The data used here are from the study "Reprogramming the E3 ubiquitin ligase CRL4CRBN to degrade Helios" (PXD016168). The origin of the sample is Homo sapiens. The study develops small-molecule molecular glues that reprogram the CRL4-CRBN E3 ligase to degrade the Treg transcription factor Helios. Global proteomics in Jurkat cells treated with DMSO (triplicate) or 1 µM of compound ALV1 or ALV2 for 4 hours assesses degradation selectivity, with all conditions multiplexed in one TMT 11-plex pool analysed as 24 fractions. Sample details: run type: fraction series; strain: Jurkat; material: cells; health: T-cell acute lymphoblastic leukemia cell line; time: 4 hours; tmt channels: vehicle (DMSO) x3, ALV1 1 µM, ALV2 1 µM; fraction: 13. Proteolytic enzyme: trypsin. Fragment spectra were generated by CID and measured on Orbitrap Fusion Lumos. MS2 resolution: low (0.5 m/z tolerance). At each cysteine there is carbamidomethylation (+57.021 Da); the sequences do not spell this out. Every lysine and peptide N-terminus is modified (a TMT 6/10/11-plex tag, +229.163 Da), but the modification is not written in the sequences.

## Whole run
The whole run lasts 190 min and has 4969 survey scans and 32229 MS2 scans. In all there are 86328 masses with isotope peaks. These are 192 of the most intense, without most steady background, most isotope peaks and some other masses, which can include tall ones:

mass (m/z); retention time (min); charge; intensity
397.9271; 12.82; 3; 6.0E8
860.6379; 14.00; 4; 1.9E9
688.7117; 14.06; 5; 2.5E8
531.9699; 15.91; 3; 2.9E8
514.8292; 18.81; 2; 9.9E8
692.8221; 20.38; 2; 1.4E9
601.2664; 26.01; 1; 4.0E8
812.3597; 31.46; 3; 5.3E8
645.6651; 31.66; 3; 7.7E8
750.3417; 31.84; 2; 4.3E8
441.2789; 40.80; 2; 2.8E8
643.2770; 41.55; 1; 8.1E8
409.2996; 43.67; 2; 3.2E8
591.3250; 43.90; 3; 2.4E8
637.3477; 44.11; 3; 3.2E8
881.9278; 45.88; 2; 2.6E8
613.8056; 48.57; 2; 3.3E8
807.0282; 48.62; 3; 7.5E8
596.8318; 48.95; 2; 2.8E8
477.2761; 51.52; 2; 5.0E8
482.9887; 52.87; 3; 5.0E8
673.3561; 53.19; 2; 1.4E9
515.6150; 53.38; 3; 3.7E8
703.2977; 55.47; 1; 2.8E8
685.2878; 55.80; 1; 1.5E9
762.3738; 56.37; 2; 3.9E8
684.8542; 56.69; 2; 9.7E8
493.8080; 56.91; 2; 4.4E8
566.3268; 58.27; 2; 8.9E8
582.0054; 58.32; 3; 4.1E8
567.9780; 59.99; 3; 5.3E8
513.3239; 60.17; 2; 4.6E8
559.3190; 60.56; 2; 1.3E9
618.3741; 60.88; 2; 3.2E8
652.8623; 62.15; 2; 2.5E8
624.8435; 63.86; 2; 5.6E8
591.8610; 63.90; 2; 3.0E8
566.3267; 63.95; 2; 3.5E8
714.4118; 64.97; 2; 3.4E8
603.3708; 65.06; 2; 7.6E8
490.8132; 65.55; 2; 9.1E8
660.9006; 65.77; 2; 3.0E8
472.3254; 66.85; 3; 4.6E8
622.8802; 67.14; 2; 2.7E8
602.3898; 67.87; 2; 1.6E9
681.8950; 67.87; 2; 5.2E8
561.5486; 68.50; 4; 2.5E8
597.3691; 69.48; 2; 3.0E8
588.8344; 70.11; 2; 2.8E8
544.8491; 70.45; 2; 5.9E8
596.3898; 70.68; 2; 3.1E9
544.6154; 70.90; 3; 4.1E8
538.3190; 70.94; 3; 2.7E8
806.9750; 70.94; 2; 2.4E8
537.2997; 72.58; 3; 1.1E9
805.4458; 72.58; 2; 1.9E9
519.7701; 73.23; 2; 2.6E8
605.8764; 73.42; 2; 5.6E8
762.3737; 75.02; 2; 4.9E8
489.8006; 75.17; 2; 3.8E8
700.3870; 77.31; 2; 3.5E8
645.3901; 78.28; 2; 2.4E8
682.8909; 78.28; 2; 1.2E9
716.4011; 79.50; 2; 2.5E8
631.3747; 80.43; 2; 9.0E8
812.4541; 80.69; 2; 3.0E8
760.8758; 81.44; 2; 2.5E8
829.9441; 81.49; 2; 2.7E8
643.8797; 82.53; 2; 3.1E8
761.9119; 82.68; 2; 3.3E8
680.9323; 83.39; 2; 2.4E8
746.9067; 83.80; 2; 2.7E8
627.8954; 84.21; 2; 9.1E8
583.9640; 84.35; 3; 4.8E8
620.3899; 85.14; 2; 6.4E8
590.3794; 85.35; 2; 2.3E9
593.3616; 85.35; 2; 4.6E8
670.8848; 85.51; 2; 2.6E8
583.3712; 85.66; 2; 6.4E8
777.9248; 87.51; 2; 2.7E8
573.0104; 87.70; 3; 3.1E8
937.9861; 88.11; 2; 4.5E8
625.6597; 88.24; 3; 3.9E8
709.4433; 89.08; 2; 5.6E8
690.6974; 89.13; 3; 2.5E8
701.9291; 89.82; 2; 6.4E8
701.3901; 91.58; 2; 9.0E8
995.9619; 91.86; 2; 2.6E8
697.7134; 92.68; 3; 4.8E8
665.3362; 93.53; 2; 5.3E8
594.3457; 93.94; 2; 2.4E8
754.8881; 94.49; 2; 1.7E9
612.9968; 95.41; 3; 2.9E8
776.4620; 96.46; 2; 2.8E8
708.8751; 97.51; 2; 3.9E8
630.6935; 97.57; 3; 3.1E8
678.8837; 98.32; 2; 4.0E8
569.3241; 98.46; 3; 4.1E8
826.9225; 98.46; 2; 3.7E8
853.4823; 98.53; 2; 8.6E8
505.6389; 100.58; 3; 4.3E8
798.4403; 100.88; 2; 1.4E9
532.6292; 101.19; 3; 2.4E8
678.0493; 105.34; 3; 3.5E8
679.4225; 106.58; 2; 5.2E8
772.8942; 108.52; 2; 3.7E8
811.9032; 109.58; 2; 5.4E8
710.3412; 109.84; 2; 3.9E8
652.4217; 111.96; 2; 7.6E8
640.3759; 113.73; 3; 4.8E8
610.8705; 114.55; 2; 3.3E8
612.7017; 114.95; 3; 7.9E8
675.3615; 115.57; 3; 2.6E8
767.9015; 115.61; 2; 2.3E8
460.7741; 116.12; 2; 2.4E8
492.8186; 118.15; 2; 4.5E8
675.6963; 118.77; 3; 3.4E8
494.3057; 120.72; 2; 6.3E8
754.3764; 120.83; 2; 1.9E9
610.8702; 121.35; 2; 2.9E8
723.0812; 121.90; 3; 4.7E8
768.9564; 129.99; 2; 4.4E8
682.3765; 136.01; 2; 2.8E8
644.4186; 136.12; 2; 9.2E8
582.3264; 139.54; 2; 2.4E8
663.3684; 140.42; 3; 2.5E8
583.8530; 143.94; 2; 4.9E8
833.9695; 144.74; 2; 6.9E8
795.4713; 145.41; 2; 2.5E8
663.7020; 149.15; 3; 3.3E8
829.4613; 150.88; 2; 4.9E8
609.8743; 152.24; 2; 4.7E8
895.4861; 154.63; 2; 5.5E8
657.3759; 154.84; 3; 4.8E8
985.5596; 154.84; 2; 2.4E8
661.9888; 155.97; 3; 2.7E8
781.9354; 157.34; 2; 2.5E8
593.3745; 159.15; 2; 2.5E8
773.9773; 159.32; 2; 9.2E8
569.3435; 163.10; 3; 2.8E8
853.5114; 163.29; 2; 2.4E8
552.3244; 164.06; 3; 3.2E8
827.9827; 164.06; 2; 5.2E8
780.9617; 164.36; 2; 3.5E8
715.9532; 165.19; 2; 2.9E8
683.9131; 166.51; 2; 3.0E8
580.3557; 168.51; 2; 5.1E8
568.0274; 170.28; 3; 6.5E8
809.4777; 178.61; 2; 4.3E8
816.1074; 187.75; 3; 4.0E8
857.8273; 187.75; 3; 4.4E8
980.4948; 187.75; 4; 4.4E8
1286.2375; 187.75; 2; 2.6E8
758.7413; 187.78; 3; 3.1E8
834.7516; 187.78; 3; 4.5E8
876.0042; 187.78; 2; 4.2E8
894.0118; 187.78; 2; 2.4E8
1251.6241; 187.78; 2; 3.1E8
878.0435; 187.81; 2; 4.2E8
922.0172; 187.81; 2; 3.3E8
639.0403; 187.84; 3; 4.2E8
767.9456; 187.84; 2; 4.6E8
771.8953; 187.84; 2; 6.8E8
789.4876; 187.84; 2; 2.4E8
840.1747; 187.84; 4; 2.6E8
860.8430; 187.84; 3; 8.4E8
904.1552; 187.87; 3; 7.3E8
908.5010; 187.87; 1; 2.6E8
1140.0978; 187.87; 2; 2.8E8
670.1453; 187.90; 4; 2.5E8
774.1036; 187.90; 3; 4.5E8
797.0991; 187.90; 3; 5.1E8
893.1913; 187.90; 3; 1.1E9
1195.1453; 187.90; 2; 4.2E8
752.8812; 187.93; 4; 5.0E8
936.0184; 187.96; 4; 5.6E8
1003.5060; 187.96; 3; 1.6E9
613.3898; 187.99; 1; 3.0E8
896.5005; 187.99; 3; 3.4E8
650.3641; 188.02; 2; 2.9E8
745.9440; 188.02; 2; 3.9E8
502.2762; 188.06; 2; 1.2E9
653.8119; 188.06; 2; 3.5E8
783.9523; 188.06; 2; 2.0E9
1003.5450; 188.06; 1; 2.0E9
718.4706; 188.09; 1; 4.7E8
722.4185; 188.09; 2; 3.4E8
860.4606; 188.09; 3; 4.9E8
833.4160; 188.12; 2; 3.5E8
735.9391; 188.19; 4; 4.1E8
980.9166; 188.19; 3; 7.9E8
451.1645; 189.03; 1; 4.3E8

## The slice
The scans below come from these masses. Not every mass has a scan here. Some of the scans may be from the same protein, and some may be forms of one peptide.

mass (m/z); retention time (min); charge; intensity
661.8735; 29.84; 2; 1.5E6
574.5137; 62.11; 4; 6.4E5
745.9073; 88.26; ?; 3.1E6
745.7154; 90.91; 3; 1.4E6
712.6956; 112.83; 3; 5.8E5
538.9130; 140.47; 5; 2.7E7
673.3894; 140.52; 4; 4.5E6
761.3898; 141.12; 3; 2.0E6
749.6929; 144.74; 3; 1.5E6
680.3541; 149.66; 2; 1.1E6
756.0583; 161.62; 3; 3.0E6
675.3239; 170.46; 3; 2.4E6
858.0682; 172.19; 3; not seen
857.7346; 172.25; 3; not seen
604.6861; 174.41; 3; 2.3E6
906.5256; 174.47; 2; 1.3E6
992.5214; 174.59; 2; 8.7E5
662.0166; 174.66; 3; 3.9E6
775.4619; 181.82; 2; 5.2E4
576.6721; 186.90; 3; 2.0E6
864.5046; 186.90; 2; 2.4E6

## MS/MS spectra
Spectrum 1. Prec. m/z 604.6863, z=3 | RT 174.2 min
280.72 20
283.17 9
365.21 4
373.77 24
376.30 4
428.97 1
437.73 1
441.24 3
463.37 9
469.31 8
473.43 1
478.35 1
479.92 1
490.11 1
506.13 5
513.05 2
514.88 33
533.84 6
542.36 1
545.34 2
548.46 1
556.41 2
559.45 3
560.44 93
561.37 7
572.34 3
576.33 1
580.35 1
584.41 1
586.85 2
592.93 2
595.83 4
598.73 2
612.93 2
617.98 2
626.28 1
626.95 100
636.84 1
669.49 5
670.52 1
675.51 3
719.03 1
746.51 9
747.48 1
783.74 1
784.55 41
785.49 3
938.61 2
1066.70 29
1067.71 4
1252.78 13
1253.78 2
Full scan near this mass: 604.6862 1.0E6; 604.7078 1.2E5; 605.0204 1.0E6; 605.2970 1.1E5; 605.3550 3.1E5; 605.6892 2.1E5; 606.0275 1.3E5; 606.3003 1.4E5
Assignments: 376.30 -> y1 +K, 463.37 -> y2 +S, 560.44 -> y3 +P, 280.72 -> y3++, 746.51 -> y4 +W, 373.77 -> y4++, 514.88 -> y7++ +PGQ, 572.34 -> y8++ +D, 669.49 -> b4, 784.55 -> b5 +D, 441.24 -> b6++ +P, 938.61 -> b7 +G, 1066.70 -> b8 +Q, 533.84 -> b8++, 1252.78 -> b9 +W, 626.95 -> b9++, 675.51 -> b10++ +P, 617.98 -> b9-H2O++, 561.37 -> y3 isotope, 670.52 -> b4 isotope, 747.48 -> y4 isotope, 785.49 -> b5 isotope, 1067.71 -> b8 isotope, 1253.78 -> b9 isotope
Peptide call: INVLDPGQWPSK
Estimated confidence: almost certain

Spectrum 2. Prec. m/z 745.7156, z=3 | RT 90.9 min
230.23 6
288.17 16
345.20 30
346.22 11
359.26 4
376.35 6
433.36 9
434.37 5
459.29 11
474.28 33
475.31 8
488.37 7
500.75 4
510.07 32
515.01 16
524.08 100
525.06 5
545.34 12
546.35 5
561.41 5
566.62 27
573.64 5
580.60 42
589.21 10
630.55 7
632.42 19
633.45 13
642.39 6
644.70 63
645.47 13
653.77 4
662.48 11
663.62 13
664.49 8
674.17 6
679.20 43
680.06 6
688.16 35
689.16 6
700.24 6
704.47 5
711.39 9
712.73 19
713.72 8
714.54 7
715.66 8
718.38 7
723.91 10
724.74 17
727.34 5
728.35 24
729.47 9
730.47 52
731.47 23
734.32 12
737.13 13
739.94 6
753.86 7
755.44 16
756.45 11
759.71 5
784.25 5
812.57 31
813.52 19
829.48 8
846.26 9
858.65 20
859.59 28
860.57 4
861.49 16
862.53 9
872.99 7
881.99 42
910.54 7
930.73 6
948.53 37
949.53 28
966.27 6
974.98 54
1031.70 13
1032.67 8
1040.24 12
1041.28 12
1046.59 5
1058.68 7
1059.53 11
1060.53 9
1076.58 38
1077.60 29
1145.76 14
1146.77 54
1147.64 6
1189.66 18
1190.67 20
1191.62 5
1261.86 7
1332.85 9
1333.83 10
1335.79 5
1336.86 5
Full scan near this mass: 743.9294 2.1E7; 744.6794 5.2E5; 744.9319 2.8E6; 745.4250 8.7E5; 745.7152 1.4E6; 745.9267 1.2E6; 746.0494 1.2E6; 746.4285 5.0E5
Assignments: 288.17 -> y2 +IR, 730.47 -> y6, 861.49 -> y7 +M, 948.53 -> y8 +S, 1076.58 -> y9 +Q, 1189.66 -> y10 +L, 712.73 -> y12++ +PH, 846.26 -> y15++ +PIG, 359.26 -> b1 +E, 474.28 -> b2 +D, 545.34 -> b3 +A, 642.39 -> b4 +P, 755.44 -> b5 +I, 812.57 -> b6 +G, 1046.59 -> b8 +PH, 524.08 -> b8++, 580.60 -> b9++ +L, 644.70 -> b10++ +Q, 688.16 -> b11++ +S, 1059.53 -> y9-NH3, 475.31 -> b2 isotope, 731.47 -> y6 isotope, 813.52 -> b6 isotope, 862.53 -> y7 isotope, 949.53 -> y8 isotope, 1077.60 -> y9 isotope
Peptide call: EDAPIGPHLQSMPSEQ(deam)IR
Estimated confidence: highly likely

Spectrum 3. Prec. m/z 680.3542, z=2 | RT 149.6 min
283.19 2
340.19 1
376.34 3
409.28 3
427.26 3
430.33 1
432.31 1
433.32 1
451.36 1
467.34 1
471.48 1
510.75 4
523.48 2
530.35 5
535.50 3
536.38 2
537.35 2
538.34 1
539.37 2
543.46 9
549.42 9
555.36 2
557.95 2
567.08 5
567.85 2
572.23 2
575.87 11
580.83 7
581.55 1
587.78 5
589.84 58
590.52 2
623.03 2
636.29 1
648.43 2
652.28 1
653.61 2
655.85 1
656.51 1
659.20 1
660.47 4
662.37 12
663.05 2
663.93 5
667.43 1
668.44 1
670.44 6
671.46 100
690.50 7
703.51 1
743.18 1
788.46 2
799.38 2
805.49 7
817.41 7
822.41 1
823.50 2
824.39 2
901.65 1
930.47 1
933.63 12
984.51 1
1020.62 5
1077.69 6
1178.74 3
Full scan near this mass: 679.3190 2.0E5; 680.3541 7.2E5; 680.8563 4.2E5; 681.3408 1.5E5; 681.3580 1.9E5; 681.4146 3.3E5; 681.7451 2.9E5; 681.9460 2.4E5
Assignments: 427.26 -> y4, 670.44 -> y6 +DQ, 817.41 -> y7 +F, 543.46 -> b3 +SLI, 690.50 -> b4 +F, 805.49 -> b5 +D, 933.63 -> b6 +Q, 1020.62 -> b7 +S, 1077.69 -> b8 +G, 1178.74 -> b9 +T, 409.28 -> y4-H2O, 662.37 -> a4, 671.46 -> p-H2O++
Peptide call: SLIFDQSGTY
Estimated confidence: almost certain

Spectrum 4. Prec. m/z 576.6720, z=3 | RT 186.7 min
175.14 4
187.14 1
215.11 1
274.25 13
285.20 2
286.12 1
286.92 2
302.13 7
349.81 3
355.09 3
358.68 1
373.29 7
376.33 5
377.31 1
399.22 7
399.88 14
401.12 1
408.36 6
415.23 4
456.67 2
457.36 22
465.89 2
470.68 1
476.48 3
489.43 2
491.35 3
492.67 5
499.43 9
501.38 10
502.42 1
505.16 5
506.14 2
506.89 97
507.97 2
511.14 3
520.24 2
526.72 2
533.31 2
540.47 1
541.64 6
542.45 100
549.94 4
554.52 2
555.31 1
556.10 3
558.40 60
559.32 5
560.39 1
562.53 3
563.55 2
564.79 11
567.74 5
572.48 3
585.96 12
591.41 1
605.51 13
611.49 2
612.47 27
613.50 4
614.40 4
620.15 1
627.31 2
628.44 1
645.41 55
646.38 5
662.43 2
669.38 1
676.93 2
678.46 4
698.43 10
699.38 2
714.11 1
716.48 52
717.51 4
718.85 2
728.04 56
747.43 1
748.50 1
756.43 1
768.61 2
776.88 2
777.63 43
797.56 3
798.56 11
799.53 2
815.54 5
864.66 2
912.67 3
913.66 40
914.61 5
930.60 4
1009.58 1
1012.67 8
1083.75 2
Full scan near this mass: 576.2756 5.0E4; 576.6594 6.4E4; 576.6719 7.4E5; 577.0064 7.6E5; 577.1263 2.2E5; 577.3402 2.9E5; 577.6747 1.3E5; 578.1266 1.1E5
Assignments: 175.14 -> y1 +R, 274.25 -> y2 +V, 373.29 -> y3 +V, 501.38 -> y4 +Q, 558.40 -> y5 +G, 645.41 -> y6 +S, 716.48 -> y7 +A, 815.54 -> y8 +V, 408.36 -> y8++, 930.60 -> y9 +D, 499.43 -> b3 +AVV, 612.47 -> b4 +L, 798.56 -> b5 +W, 913.66 -> b6 +D, 1012.67 -> b7 +V, 506.89 -> b7++, 1083.75 -> b8 +A, 542.45 -> b8++, 585.96 -> b9++ +S, 614.40 -> b10++ +G, 678.46 -> b11++ +Q, 728.04 -> b12++ +V, 777.63 -> b13++ +V, 698.43 -> y7-H2O, 797.56 -> y8-H2O, 605.51 -> b10-H2O++, 502.42 -> y4 isotope, 559.32 -> y5 isotope, 613.50 -> b4 isotope, 646.38 -> y6 isotope, 699.38 -> y7-H2O isotope, 717.51 -> y7 isotope, 799.53 -> b5 isotope, 914.61 -> b6 isotope
Peptide call: AVVLWDVASGQVVR
Estimated confidence: almost certain

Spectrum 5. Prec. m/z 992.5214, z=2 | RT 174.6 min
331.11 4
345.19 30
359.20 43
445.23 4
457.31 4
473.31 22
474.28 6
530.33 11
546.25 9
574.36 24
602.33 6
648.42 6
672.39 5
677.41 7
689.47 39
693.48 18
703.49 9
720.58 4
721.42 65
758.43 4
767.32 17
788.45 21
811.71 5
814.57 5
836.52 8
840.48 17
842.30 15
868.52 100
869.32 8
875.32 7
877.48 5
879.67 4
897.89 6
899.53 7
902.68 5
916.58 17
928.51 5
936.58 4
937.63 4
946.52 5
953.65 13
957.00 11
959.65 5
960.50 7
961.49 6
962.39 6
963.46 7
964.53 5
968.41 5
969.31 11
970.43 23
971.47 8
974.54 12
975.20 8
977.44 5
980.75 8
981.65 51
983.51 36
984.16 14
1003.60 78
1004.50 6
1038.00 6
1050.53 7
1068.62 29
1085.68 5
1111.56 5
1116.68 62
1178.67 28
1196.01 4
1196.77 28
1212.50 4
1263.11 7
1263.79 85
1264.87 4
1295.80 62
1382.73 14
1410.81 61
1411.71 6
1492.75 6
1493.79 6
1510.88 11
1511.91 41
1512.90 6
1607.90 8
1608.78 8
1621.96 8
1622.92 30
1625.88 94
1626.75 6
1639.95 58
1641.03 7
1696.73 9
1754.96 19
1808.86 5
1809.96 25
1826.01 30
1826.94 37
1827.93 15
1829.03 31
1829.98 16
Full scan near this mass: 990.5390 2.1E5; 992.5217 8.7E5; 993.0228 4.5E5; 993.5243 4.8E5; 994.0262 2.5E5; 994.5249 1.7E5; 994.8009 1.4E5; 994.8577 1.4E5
Assignments: 359.20 -> y3 +ALR, 602.33 -> y5 +QD, 689.47 -> y6 +S, 788.45 -> y7 +V, 916.58 -> y8 +Q, 1003.60 -> y9 +S, 1116.68 -> y10 +L, 1263.79 -> y11 +F, 1410.81 -> y12 +F, 1511.91 -> y13 +T, 1639.95 -> y14 +Q, 345.19 -> b1 +D, 473.31 -> b2 +Q, 574.36 -> b3 +T, 721.42 -> b4 +F, 868.52 -> b5 +F, 981.65 -> b6 +L, 1068.62 -> b7 +S, 1196.77 -> b8 +Q, 1295.80 -> b9 +V, 1382.73 -> b10 +S, 1510.88 -> b11 +Q, 1625.88 -> b12 +D, 1809.96 -> b14 +AL, 457.31 -> y4-NH3, 672.39 -> y6-NH3, 899.53 -> y8-NH3, 1621.96 -> y14-H2O, 1622.92 -> y14-NH3, 703.49 -> b4-H2O, 1050.53 -> b7-H2O, 1178.67 -> b8-H2O, 1492.75 -> b11-H2O, 1607.90 -> b12-H2O, 1608.78 -> b12-NH3, 546.25 -> a3, 693.48 -> a4, 840.48 -> a5, 953.65 -> a6, 983.51 -> p-H2O++, 1004.50 -> y9 isotope, 1264.87 -> y11 isotope, 1411.71 -> y12 isotope, 1512.90 -> y13 isotope, 1626.75 -> b12 isotope, 1641.03 -> y14 isotope
Peptide call: DQTFFLSQVSQDALR
Estimated confidence: almost certain

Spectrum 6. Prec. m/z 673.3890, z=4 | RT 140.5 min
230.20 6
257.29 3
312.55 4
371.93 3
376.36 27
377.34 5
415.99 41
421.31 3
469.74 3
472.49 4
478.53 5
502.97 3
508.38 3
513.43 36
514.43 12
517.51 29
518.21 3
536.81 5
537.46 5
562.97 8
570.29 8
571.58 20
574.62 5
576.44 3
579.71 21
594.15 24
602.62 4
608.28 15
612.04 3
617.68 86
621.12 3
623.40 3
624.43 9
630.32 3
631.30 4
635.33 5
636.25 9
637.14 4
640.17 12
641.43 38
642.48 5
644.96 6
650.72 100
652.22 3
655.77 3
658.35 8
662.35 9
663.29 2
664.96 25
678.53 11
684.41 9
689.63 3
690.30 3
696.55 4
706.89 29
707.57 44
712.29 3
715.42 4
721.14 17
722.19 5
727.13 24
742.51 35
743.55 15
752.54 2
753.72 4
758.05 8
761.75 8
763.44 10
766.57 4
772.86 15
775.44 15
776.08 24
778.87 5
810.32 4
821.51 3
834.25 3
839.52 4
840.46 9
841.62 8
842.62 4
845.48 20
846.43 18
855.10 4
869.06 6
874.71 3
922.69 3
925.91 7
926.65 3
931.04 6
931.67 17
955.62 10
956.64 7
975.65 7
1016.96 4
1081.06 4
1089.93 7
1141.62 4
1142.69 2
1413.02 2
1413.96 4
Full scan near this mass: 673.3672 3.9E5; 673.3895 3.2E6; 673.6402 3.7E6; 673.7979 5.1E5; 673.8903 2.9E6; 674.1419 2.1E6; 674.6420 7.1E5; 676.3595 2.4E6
Assignments: 376.36 -> y1 +K, 513.43 -> y2 +H, 641.43 -> y3 +Q, 742.51 -> y4 +T, 955.62 -> y6 +NV, 1141.62 -> y7 +W, 571.58 -> y7++, 640.17 -> y8++ +H, 874.71 -> y12++, 931.04 -> y13++ +I, 715.42 -> b2 +KQ, 415.99 -> b3++ +D, 594.15 -> b6++ +IEN, 1413.02 -> b8 +IL, 706.89 -> b8++, 775.44 -> b9++ +H, 517.51 -> b9+++, 579.71 -> b10+++ +W, 617.68 -> b11+++ +N, 684.41 -> b13+++ +VT, 727.13 -> b14+++ +Q, 772.86 -> b15+++ +H, 623.40 -> y3-H2O, 624.43 -> y3-NH3, 926.65 -> b4-NH3, 650.72 -> b7++ or b12+++, 377.34 -> y1 isotope, 514.43 -> y2 isotope, 642.48 -> y3 isotope, 743.55 -> y4 isotope, 956.64 -> y6 isotope, 1142.69 -> y7 isotope
Peptide call: KQDIENILHWNVTQHK
Estimated confidence: almost certain

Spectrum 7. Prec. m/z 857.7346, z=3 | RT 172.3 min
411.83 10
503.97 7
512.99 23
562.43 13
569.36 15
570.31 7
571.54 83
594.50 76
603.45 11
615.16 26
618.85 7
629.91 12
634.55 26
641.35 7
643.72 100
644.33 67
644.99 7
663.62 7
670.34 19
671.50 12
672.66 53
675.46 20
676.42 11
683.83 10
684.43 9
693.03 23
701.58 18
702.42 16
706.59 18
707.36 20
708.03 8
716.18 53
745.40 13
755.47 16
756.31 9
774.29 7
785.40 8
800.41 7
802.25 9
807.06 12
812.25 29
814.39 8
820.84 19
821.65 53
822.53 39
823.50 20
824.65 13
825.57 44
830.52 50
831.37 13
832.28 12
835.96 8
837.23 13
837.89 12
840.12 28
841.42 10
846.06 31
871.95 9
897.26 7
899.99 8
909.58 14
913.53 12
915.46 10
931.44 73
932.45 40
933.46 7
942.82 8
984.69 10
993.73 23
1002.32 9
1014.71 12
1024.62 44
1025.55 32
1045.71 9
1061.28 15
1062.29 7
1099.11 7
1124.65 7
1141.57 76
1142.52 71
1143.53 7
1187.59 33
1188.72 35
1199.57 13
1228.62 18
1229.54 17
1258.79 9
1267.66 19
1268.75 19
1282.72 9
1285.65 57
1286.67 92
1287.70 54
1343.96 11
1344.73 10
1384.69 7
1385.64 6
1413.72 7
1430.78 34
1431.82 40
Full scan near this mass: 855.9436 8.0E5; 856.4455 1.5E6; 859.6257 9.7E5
Assignments: 569.36 -> y4, 670.34 -> y5 +T, 830.52 -> y6 +C, 931.44 -> y7 +T, 1141.57 -> y9 +PI, 571.54 -> y9++, 1228.62 -> y10 +S, 615.16 -> y10++, 1285.65 -> y11 +G, 643.72 -> y11++, 1384.69 -> y12 +V, 693.03 -> y12++, 774.29 -> y13++ +Y, 562.43 -> b3 +M(ox)GQ, 675.46 -> b4 +L, 909.58 -> b6 +FS, 1024.62 -> b7 +D, 1187.59 -> b8 +Y, 1286.67 -> b9 +V, 672.66 -> b10++ +G, 1430.78 -> b11 +S, 716.18 -> b11++, 1002.32 -> b16++, 1124.65 -> y9-NH3, 1267.66 -> y11-H2O, 663.62 -> b10-H2O++, 1413.72 -> b11-NH3, 755.47 -> b12-H2O++, 570.31 -> y4 isotope, 676.42 -> b4 isotope, 831.37 -> y6 isotope, 932.45 -> y7 isotope, 1025.55 -> b7 isotope, 1229.54 -> y10 isotope, 1268.75 -> y11-H2O isotope, 1287.70 -> b9 isotope, 1385.64 -> y12 isotope
Peptide call: M(ox)GQLFSDYVGSPITCTCFSR
Estimated confidence: almost certain

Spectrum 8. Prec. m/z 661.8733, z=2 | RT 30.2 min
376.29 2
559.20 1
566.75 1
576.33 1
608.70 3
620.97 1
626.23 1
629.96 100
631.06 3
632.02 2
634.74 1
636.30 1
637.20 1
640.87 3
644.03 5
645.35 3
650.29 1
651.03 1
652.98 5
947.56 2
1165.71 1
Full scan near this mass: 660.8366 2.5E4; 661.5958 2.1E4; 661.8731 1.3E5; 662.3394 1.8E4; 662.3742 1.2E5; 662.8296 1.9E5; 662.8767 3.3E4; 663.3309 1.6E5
Assignments: 376.29 -> y1 +K, 652.98 -> p-H2O++
Peptide call: AEEQM(ox)LK
Estimated confidence: highly likely

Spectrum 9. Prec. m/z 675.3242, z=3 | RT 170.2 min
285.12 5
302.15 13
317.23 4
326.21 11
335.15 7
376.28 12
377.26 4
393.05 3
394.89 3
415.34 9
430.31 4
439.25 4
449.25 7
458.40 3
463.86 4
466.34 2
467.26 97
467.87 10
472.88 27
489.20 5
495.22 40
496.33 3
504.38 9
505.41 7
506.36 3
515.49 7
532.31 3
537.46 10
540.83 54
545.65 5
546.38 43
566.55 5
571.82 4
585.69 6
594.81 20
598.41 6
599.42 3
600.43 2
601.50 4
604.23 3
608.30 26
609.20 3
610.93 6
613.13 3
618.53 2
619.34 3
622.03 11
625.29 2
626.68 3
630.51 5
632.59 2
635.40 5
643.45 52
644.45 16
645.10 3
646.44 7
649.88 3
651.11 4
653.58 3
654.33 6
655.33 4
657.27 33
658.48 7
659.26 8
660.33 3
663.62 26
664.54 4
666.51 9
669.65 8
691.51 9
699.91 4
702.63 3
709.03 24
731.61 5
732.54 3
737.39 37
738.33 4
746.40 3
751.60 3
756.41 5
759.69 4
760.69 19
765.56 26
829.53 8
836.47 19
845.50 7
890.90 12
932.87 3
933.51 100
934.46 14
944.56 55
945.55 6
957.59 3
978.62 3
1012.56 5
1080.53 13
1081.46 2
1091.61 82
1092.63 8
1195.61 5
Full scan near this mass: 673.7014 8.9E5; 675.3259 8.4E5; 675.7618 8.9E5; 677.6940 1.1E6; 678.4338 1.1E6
Assignments: 335.15 -> y2 +CR, 495.22 -> y3 +C, 608.30 -> y4 +L, 737.39 -> y5 +E, 836.47 -> y6 +V, 933.51 -> y7 +P, 467.26 -> y7++, 1080.53 -> y8 +F, 540.83 -> y8++, 1195.61 -> y9 +D, 598.41 -> y9++, 691.51 -> y10++ +W, 643.45 -> b4, 829.53 -> b5 +W, 415.34 -> b5++, 944.56 -> b6 +D, 472.88 -> b6++, 1091.61 -> b7 +F, 546.38 -> b7++, 594.81 -> b8++ +P, 709.03 -> b10++ +VE, 765.56 -> b11++ +L, 537.46 -> b7-H2O++, 669.65 -> p-H2O+++, 496.33 -> y3 isotope, 609.20 -> y4 isotope, 738.33 -> y5 isotope, 934.46 -> y7 isotope, 945.55 -> b6 isotope, 1081.46 -> y8 isotope, 1092.63 -> b7 isotope
Peptide call: SPTQWDFPVELCCR
Estimated confidence: almost certain

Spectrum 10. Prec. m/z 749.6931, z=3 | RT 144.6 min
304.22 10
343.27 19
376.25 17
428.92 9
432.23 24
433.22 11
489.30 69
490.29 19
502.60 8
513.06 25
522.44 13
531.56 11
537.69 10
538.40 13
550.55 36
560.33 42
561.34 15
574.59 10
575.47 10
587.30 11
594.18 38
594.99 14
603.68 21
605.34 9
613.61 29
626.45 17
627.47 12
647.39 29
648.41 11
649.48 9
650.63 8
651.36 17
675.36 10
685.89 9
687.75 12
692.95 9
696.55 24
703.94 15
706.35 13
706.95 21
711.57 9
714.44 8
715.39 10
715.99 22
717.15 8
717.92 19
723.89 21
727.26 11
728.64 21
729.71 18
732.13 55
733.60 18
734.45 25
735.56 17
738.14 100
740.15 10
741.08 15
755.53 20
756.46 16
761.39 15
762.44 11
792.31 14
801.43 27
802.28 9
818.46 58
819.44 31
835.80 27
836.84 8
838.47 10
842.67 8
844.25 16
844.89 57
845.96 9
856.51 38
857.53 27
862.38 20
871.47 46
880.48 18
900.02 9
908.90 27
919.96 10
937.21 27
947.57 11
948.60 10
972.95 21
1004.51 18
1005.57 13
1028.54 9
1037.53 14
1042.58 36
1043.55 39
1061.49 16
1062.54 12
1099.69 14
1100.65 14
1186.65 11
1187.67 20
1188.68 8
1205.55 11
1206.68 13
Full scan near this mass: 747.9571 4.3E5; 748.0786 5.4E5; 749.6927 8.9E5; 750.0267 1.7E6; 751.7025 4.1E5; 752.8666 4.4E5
Assignments: 304.22 -> y2 +ER, 432.23 -> y4 +GA, 489.30 -> y5 +G, 560.33 -> y6 +A, 647.39 -> y7 +S, 761.39 -> y8 +N, 818.46 -> y9 +G, 1004.51 -> y11 +GE, 502.60 -> y11++, 1061.49 -> y12 +G, 531.56 -> y12++, 1205.55 -> y14 +GS, 696.55 -> y15++ +W, 343.27 -> b1 +L, 626.45 -> b3 +PW, 755.53 -> b4 +E, 856.51 -> b5 +T, 1042.58 -> b6 +W, 1099.69 -> b7 +G, 550.55 -> b7++, 1186.65 -> b8 +S, 715.39 -> b11++ +GGE, 844.89 -> b14++ +GNS, 937.21 -> b17++ +AGG, 838.47 -> b5-H2O, 490.29 -> y5 isotope, 561.34 -> y6 isotope, 648.41 -> y7 isotope, 819.44 -> y9 isotope, 857.53 -> b5 isotope, 1005.57 -> y11 isotope, 1062.54 -> y12 isotope
Peptide call: LPWETWGSGGEGNSAGGAER
Estimated confidence: almost certain

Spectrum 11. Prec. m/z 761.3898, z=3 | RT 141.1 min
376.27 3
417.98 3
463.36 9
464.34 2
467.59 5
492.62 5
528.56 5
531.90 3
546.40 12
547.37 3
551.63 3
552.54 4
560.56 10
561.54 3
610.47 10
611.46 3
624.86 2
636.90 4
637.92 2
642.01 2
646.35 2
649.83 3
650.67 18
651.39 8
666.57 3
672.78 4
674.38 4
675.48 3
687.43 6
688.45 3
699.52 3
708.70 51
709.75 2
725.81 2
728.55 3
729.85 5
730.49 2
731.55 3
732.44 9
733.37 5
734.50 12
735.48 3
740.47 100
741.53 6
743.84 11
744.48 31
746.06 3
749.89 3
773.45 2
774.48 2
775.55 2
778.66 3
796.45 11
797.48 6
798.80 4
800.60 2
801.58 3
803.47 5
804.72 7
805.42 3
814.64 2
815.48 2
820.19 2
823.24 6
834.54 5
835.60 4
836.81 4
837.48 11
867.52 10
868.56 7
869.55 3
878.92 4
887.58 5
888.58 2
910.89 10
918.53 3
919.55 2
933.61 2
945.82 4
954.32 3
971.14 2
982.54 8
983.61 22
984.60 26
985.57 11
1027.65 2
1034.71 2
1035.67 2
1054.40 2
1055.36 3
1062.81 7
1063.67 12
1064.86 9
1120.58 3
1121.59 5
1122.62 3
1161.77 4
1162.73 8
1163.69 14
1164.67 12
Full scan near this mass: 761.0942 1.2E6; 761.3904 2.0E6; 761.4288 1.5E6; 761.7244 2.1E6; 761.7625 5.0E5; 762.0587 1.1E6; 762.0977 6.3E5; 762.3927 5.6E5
Assignments: 376.27 -> y1 +K, 463.36 -> y2 +S, 610.47 -> y3 +M(ox), 796.45 -> y4 +W, 867.52 -> y5 +A, 982.54 -> y6 +D, 560.56 -> y7++ +H, 687.43 -> b5, 800.60 -> b6 +L, 887.58 -> b7 +S, 1034.71 -> b8 +F, 1163.69 -> b9 +E, 708.70 -> b11++ +HD, 743.84 -> b12++ +A, 910.89 -> b14++ +WM(ox), 464.34 -> y2 isotope, 611.46 -> y3 isotope, 688.45 -> b5 isotope, 797.48 -> y4 isotope, 868.56 -> y5 isotope, 888.58 -> b7 isotope, 1164.67 -> b9 isotope
Peptide call: IGSAELSFEHDAWM(ox)SK
Estimated confidence: almost certain

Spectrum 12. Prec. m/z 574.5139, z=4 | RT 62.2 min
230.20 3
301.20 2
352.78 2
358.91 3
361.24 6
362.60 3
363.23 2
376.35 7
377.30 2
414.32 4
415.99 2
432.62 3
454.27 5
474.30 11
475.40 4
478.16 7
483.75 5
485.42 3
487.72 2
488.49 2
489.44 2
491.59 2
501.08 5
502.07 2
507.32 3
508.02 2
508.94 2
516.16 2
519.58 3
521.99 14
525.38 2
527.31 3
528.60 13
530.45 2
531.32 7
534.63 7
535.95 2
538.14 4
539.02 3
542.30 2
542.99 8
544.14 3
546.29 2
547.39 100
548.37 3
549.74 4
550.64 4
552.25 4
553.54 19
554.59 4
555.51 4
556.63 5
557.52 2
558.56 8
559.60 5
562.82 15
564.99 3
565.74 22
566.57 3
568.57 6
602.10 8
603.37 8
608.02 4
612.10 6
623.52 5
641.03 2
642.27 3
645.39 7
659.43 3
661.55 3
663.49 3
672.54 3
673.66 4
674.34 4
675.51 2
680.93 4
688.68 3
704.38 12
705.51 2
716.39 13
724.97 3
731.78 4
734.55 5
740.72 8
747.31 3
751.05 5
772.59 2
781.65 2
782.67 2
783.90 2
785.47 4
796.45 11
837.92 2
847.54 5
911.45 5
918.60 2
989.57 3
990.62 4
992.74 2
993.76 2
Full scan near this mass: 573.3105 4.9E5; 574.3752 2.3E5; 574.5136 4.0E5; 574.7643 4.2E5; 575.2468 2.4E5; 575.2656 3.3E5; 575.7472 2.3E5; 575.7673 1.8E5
Assignments: 361.24 -> y2 +WR, 474.30 -> y3 +I, 603.37 -> y4 +E, 704.38 -> y5 +T, 527.31 -> b2 +CH, 674.34 -> b3 +M(ox), 716.39 -> b10++, 796.45 -> b11++ +C, 602.10 -> b13-H2O+++, 475.40 -> y3 isotope, 675.51 -> b3 isotope, 705.51 -> y5 isotope
Peptide call: CHM(ox)LGHYTDACTEIWR
Estimated confidence: more likely than not

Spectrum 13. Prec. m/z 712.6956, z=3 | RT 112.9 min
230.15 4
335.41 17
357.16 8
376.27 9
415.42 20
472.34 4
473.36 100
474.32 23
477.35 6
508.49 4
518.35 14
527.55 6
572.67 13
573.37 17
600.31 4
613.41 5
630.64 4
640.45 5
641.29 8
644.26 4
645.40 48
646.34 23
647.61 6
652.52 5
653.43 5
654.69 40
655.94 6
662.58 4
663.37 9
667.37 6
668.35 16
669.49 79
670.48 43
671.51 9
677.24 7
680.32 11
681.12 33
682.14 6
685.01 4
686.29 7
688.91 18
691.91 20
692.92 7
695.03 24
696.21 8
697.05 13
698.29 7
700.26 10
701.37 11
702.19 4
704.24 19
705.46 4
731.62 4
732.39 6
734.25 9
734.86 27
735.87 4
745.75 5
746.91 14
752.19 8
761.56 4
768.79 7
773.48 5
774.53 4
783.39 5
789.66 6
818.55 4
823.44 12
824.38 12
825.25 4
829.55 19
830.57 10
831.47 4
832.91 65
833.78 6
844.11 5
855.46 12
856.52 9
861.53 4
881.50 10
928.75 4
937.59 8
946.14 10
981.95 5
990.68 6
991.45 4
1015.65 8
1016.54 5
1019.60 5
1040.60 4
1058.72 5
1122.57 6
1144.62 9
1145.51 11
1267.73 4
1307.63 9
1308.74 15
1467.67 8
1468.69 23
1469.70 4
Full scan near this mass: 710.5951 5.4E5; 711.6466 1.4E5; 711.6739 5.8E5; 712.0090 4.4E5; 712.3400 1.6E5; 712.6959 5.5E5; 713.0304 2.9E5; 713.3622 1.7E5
Assignments: 376.27 -> y1 +K, 473.36 -> y2 +P, 669.49 -> y4 +PV, 335.41 -> y4++, 829.55 -> y5 +C, 415.42 -> y5++, 641.29 -> y8++ +CEY, 477.35 -> b2 +SC, 645.40 -> b4 +PA, 855.46 -> b6 +PL, 1015.65 -> b7 +C, 508.49 -> b7++, 1144.62 -> b8 +E, 1307.63 -> b9 +Y, 654.69 -> b9++, 1467.67 -> b10 +C, 734.25 -> b10++, 652.52 -> y4-NH3, 688.91 -> y9-H2O++, 823.44 -> b12-H2O++, 474.32 -> y2 isotope, 646.34 -> b4 isotope, 670.48 -> y4 isotope, 1016.54 -> b7 isotope
Peptide call: SCPAPLCEYCPVPK
Estimated confidence: almost certain

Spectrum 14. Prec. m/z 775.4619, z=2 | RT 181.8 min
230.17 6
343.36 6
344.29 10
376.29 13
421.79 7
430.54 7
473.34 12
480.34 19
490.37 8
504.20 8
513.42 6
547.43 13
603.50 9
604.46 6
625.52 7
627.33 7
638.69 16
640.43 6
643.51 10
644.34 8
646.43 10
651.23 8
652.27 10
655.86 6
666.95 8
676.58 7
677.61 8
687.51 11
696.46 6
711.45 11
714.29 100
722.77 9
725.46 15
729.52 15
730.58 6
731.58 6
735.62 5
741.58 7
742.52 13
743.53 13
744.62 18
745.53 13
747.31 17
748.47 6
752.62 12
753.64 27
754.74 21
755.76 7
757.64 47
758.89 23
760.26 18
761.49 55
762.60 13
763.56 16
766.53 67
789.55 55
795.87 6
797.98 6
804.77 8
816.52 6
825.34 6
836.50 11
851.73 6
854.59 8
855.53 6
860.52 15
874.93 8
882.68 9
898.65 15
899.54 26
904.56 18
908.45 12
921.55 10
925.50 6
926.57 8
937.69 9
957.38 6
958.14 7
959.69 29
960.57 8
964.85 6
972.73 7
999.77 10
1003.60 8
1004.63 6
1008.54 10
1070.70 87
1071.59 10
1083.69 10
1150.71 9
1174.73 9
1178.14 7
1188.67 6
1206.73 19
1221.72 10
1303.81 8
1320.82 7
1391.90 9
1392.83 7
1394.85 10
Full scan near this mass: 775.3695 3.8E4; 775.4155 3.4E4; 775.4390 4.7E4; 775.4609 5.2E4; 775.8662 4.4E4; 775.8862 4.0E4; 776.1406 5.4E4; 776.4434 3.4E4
Assignments: 376.29 -> y1 +K, 490.37 -> y2 +N, 603.50 -> y3 +I, 789.55 -> y4 +W, 904.56 -> y5 +N(deam), 1003.60 -> y6 +V, 1150.71 -> y7 +F, 1221.72 -> y8 +A, 547.43 -> b3 +VAF, 646.43 -> b4 +V, 761.49 -> b5 +N(deam), 1174.73 -> b8 +WIN, 473.34 -> y2-NH3, 766.53 -> p-H2O++, 762.60 -> b5 isotope, 1004.63 -> y6 isotope
Peptide call: VAFVN(deam)WINK
Estimated confidence: almost certain

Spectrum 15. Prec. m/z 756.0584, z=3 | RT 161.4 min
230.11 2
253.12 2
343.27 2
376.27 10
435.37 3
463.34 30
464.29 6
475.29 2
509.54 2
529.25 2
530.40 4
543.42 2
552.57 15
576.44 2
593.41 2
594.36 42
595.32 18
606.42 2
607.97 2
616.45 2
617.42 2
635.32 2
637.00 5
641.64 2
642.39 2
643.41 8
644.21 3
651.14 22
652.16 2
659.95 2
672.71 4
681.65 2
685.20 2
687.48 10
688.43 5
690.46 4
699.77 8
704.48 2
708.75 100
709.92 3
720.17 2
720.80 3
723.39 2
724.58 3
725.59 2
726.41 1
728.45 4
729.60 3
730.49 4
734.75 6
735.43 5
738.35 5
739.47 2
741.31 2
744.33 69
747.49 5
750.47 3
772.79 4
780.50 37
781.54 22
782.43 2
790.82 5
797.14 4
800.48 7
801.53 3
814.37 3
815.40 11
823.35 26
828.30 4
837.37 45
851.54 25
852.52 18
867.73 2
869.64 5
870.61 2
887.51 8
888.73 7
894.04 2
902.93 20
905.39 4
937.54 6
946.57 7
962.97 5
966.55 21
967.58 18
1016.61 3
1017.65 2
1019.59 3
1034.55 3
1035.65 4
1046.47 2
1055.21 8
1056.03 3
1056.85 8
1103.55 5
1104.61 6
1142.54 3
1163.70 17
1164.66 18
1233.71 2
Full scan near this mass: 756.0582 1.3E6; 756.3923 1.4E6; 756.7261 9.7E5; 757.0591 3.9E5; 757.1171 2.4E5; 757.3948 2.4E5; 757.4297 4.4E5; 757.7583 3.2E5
Compared with scan 11, this peptide measures about 15.99 Da lighter. Recurring here: scan 11's b6, b7, b8, b9, b11++, b12++, y1 and y2. Moved by the same mass, divided by the ion's charge: that scan's b14++ to 902.93, y3 to 594.36, y4 to 780.50, y5 to 851.54, y6 to 966.55.
Assignments: 376.27 -> y1 +K, 463.34 -> y2 +S, 594.36 -> y3 +M, 780.50 -> y4 +W, 851.54 -> y5 +A, 966.55 -> y6 +D, 1103.55 -> y7 +H, 552.57 -> y7++, 690.46 -> y9++ +FE, 687.48 -> b5, 800.48 -> b6 +L, 887.51 -> b7 +S, 1034.55 -> b8 +F, 1163.70 -> b9 +E, 651.14 -> b10++ +H, 708.75 -> b11++ +D, 744.33 -> b12++ +A, 837.37 -> b13++ +W, 902.93 -> b14++ +M, 869.64 -> b7-H2O, 1016.61 -> b8-H2O, 464.29 -> y2 isotope, 595.32 -> y3 isotope, 688.43 -> b5 isotope, 781.54 -> y4 isotope, 801.53 -> b6 isotope, 870.61 -> b7-H2O isotope, 1017.65 -> b8-H2O isotope
Peptide call: IGSAELSFEHDAWMSK
Estimated confidence: almost certain

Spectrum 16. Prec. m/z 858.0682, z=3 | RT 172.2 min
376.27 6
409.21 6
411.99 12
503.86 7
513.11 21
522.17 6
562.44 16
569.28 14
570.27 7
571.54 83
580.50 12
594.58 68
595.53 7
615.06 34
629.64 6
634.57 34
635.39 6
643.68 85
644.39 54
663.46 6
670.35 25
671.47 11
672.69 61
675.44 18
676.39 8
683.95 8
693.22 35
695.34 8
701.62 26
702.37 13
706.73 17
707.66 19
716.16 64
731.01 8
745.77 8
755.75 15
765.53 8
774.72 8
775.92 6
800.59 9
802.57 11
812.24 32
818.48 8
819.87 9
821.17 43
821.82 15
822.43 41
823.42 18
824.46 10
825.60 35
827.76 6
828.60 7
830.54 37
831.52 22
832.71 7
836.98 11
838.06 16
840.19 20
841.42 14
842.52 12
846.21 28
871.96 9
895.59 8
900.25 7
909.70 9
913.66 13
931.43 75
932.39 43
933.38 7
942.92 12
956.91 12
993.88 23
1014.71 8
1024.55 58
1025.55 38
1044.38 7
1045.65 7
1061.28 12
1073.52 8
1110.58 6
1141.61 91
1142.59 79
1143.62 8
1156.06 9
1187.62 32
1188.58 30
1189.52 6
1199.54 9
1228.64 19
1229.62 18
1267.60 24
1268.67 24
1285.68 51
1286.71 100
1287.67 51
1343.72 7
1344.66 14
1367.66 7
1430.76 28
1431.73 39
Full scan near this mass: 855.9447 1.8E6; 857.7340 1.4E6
Assignments: 409.21 -> y3 +FSR, 569.28 -> y4 +C, 670.35 -> y5 +T, 830.54 -> y6 +C, 931.43 -> y7 +T, 1044.38 -> y8 +I, 1141.61 -> y9 +P, 571.54 -> y9++, 1228.64 -> y10 +S, 615.06 -> y10++, 1285.68 -> y11 +G, 643.68 -> y11++, 693.22 -> y12++ +V, 562.44 -> b3 +M(ox)GQ, 675.44 -> b4 +L, 822.43 -> b5 +F, 1024.55 -> b7 +SD, 1187.62 -> b8 +Y, 1286.71 -> b9 +V, 1343.72 -> b10 +G, 672.69 -> b10++, 1430.76 -> b11 +S, 716.16 -> b11++, 821.17 -> b13++ +PI, 1267.60 -> y11-H2O, 1367.66 -> y12-NH3, 683.95 -> y12-H2O++, 765.53 -> y13-H2O++, 663.46 -> b10-H2O++, 671.47 -> y5 isotope, 676.39 -> b4 isotope, 823.42 -> b5 isotope, 831.52 -> y6 isotope, 932.39 -> y7 isotope, 1025.55 -> b7 isotope, 1142.59 -> y9 isotope, 1229.62 -> y10 isotope, 1287.67 -> b9 isotope
Peptide call: M(ox)GQLFSDYVGSPITCTCFSR as its M+1 isotope
Estimated confidence: highly likely
Other contenders: M(ox)GQ(deam)LFSDYVGSPITCTCFSR, less likely
The 1 Da shift has two readings: isotope or deamidation.

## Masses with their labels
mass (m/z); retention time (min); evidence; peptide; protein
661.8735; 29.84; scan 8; AEEQM(ox)LK; EIF3A
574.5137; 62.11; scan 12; CHM(ox)LGHYTDACTEIWR (uncertain); ZCCHC7, if the peptide is right
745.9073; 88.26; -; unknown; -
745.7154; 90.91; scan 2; EDAPIGPHLQSMPSEQ(deam)IR; EIF3A
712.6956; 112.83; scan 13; SCPAPLCEYCPVPK; ZCCHC7
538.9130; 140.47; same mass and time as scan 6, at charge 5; KQDIENILHWNVTQHK; ACO1
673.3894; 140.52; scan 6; KQDIENILHWNVTQHK; ACO1
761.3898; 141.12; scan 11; IGSAELSFEHDAWM(ox)SK; TRAPPC11
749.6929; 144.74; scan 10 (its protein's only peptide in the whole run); LPWETWGSGGEGNSAGGAER; RFX5 (rests on one peptide)
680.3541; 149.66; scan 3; SLIFDQSGTY; PRPF19
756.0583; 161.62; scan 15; IGSAELSFEHDAWMSK; TRAPPC11
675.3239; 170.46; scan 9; SPTQWDFPVELCCR; TRAPPC11
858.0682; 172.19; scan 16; M(ox)GQLFSDYVGSPITCTCFSR as its M+1 isotope; WDR83
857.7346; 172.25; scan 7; M(ox)GQLFSDYVGSPITCTCFSR; WDR83
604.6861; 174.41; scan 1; INVLDPGQWPSK; ZNFX1
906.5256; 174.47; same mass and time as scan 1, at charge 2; INVLDPGQWPSK; ZNFX1
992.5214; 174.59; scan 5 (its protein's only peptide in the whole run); DQTFFLSQVSQDALR; TRMU (rests on one peptide)
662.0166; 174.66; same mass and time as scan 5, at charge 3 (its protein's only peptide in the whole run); DQTFFLSQVSQDALR; TRMU (rests on one peptide)
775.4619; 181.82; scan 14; VAFVN(deam)WINK; PLS1
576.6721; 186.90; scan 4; AVVLWDVASGQVVR; WDR83
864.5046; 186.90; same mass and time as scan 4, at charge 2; AVVLWDVASGQVVR; WDR83

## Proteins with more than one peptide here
- Scans 2 and 8: 2 peptides of Eukaryotic translation initiation factor 3 subunit A (EIF3A, Q14152). These scans cover residues 503-520 and 818-824 of its 1382 residues.
- Scans 4, 7 and 16: 2 peptides of WD repeat domain-containing protein 83 (WDR83, Q9BRX9). These scans cover residues 90-103 and 182-201 of its 315 residues.
- Scans 9, 11 and 15: 2 peptides of Trafficking protein particle complex subunit 11 (TRAPPC11, Q7Z392). These scans cover residues 2-15 and 306-321 of its 1133 residues.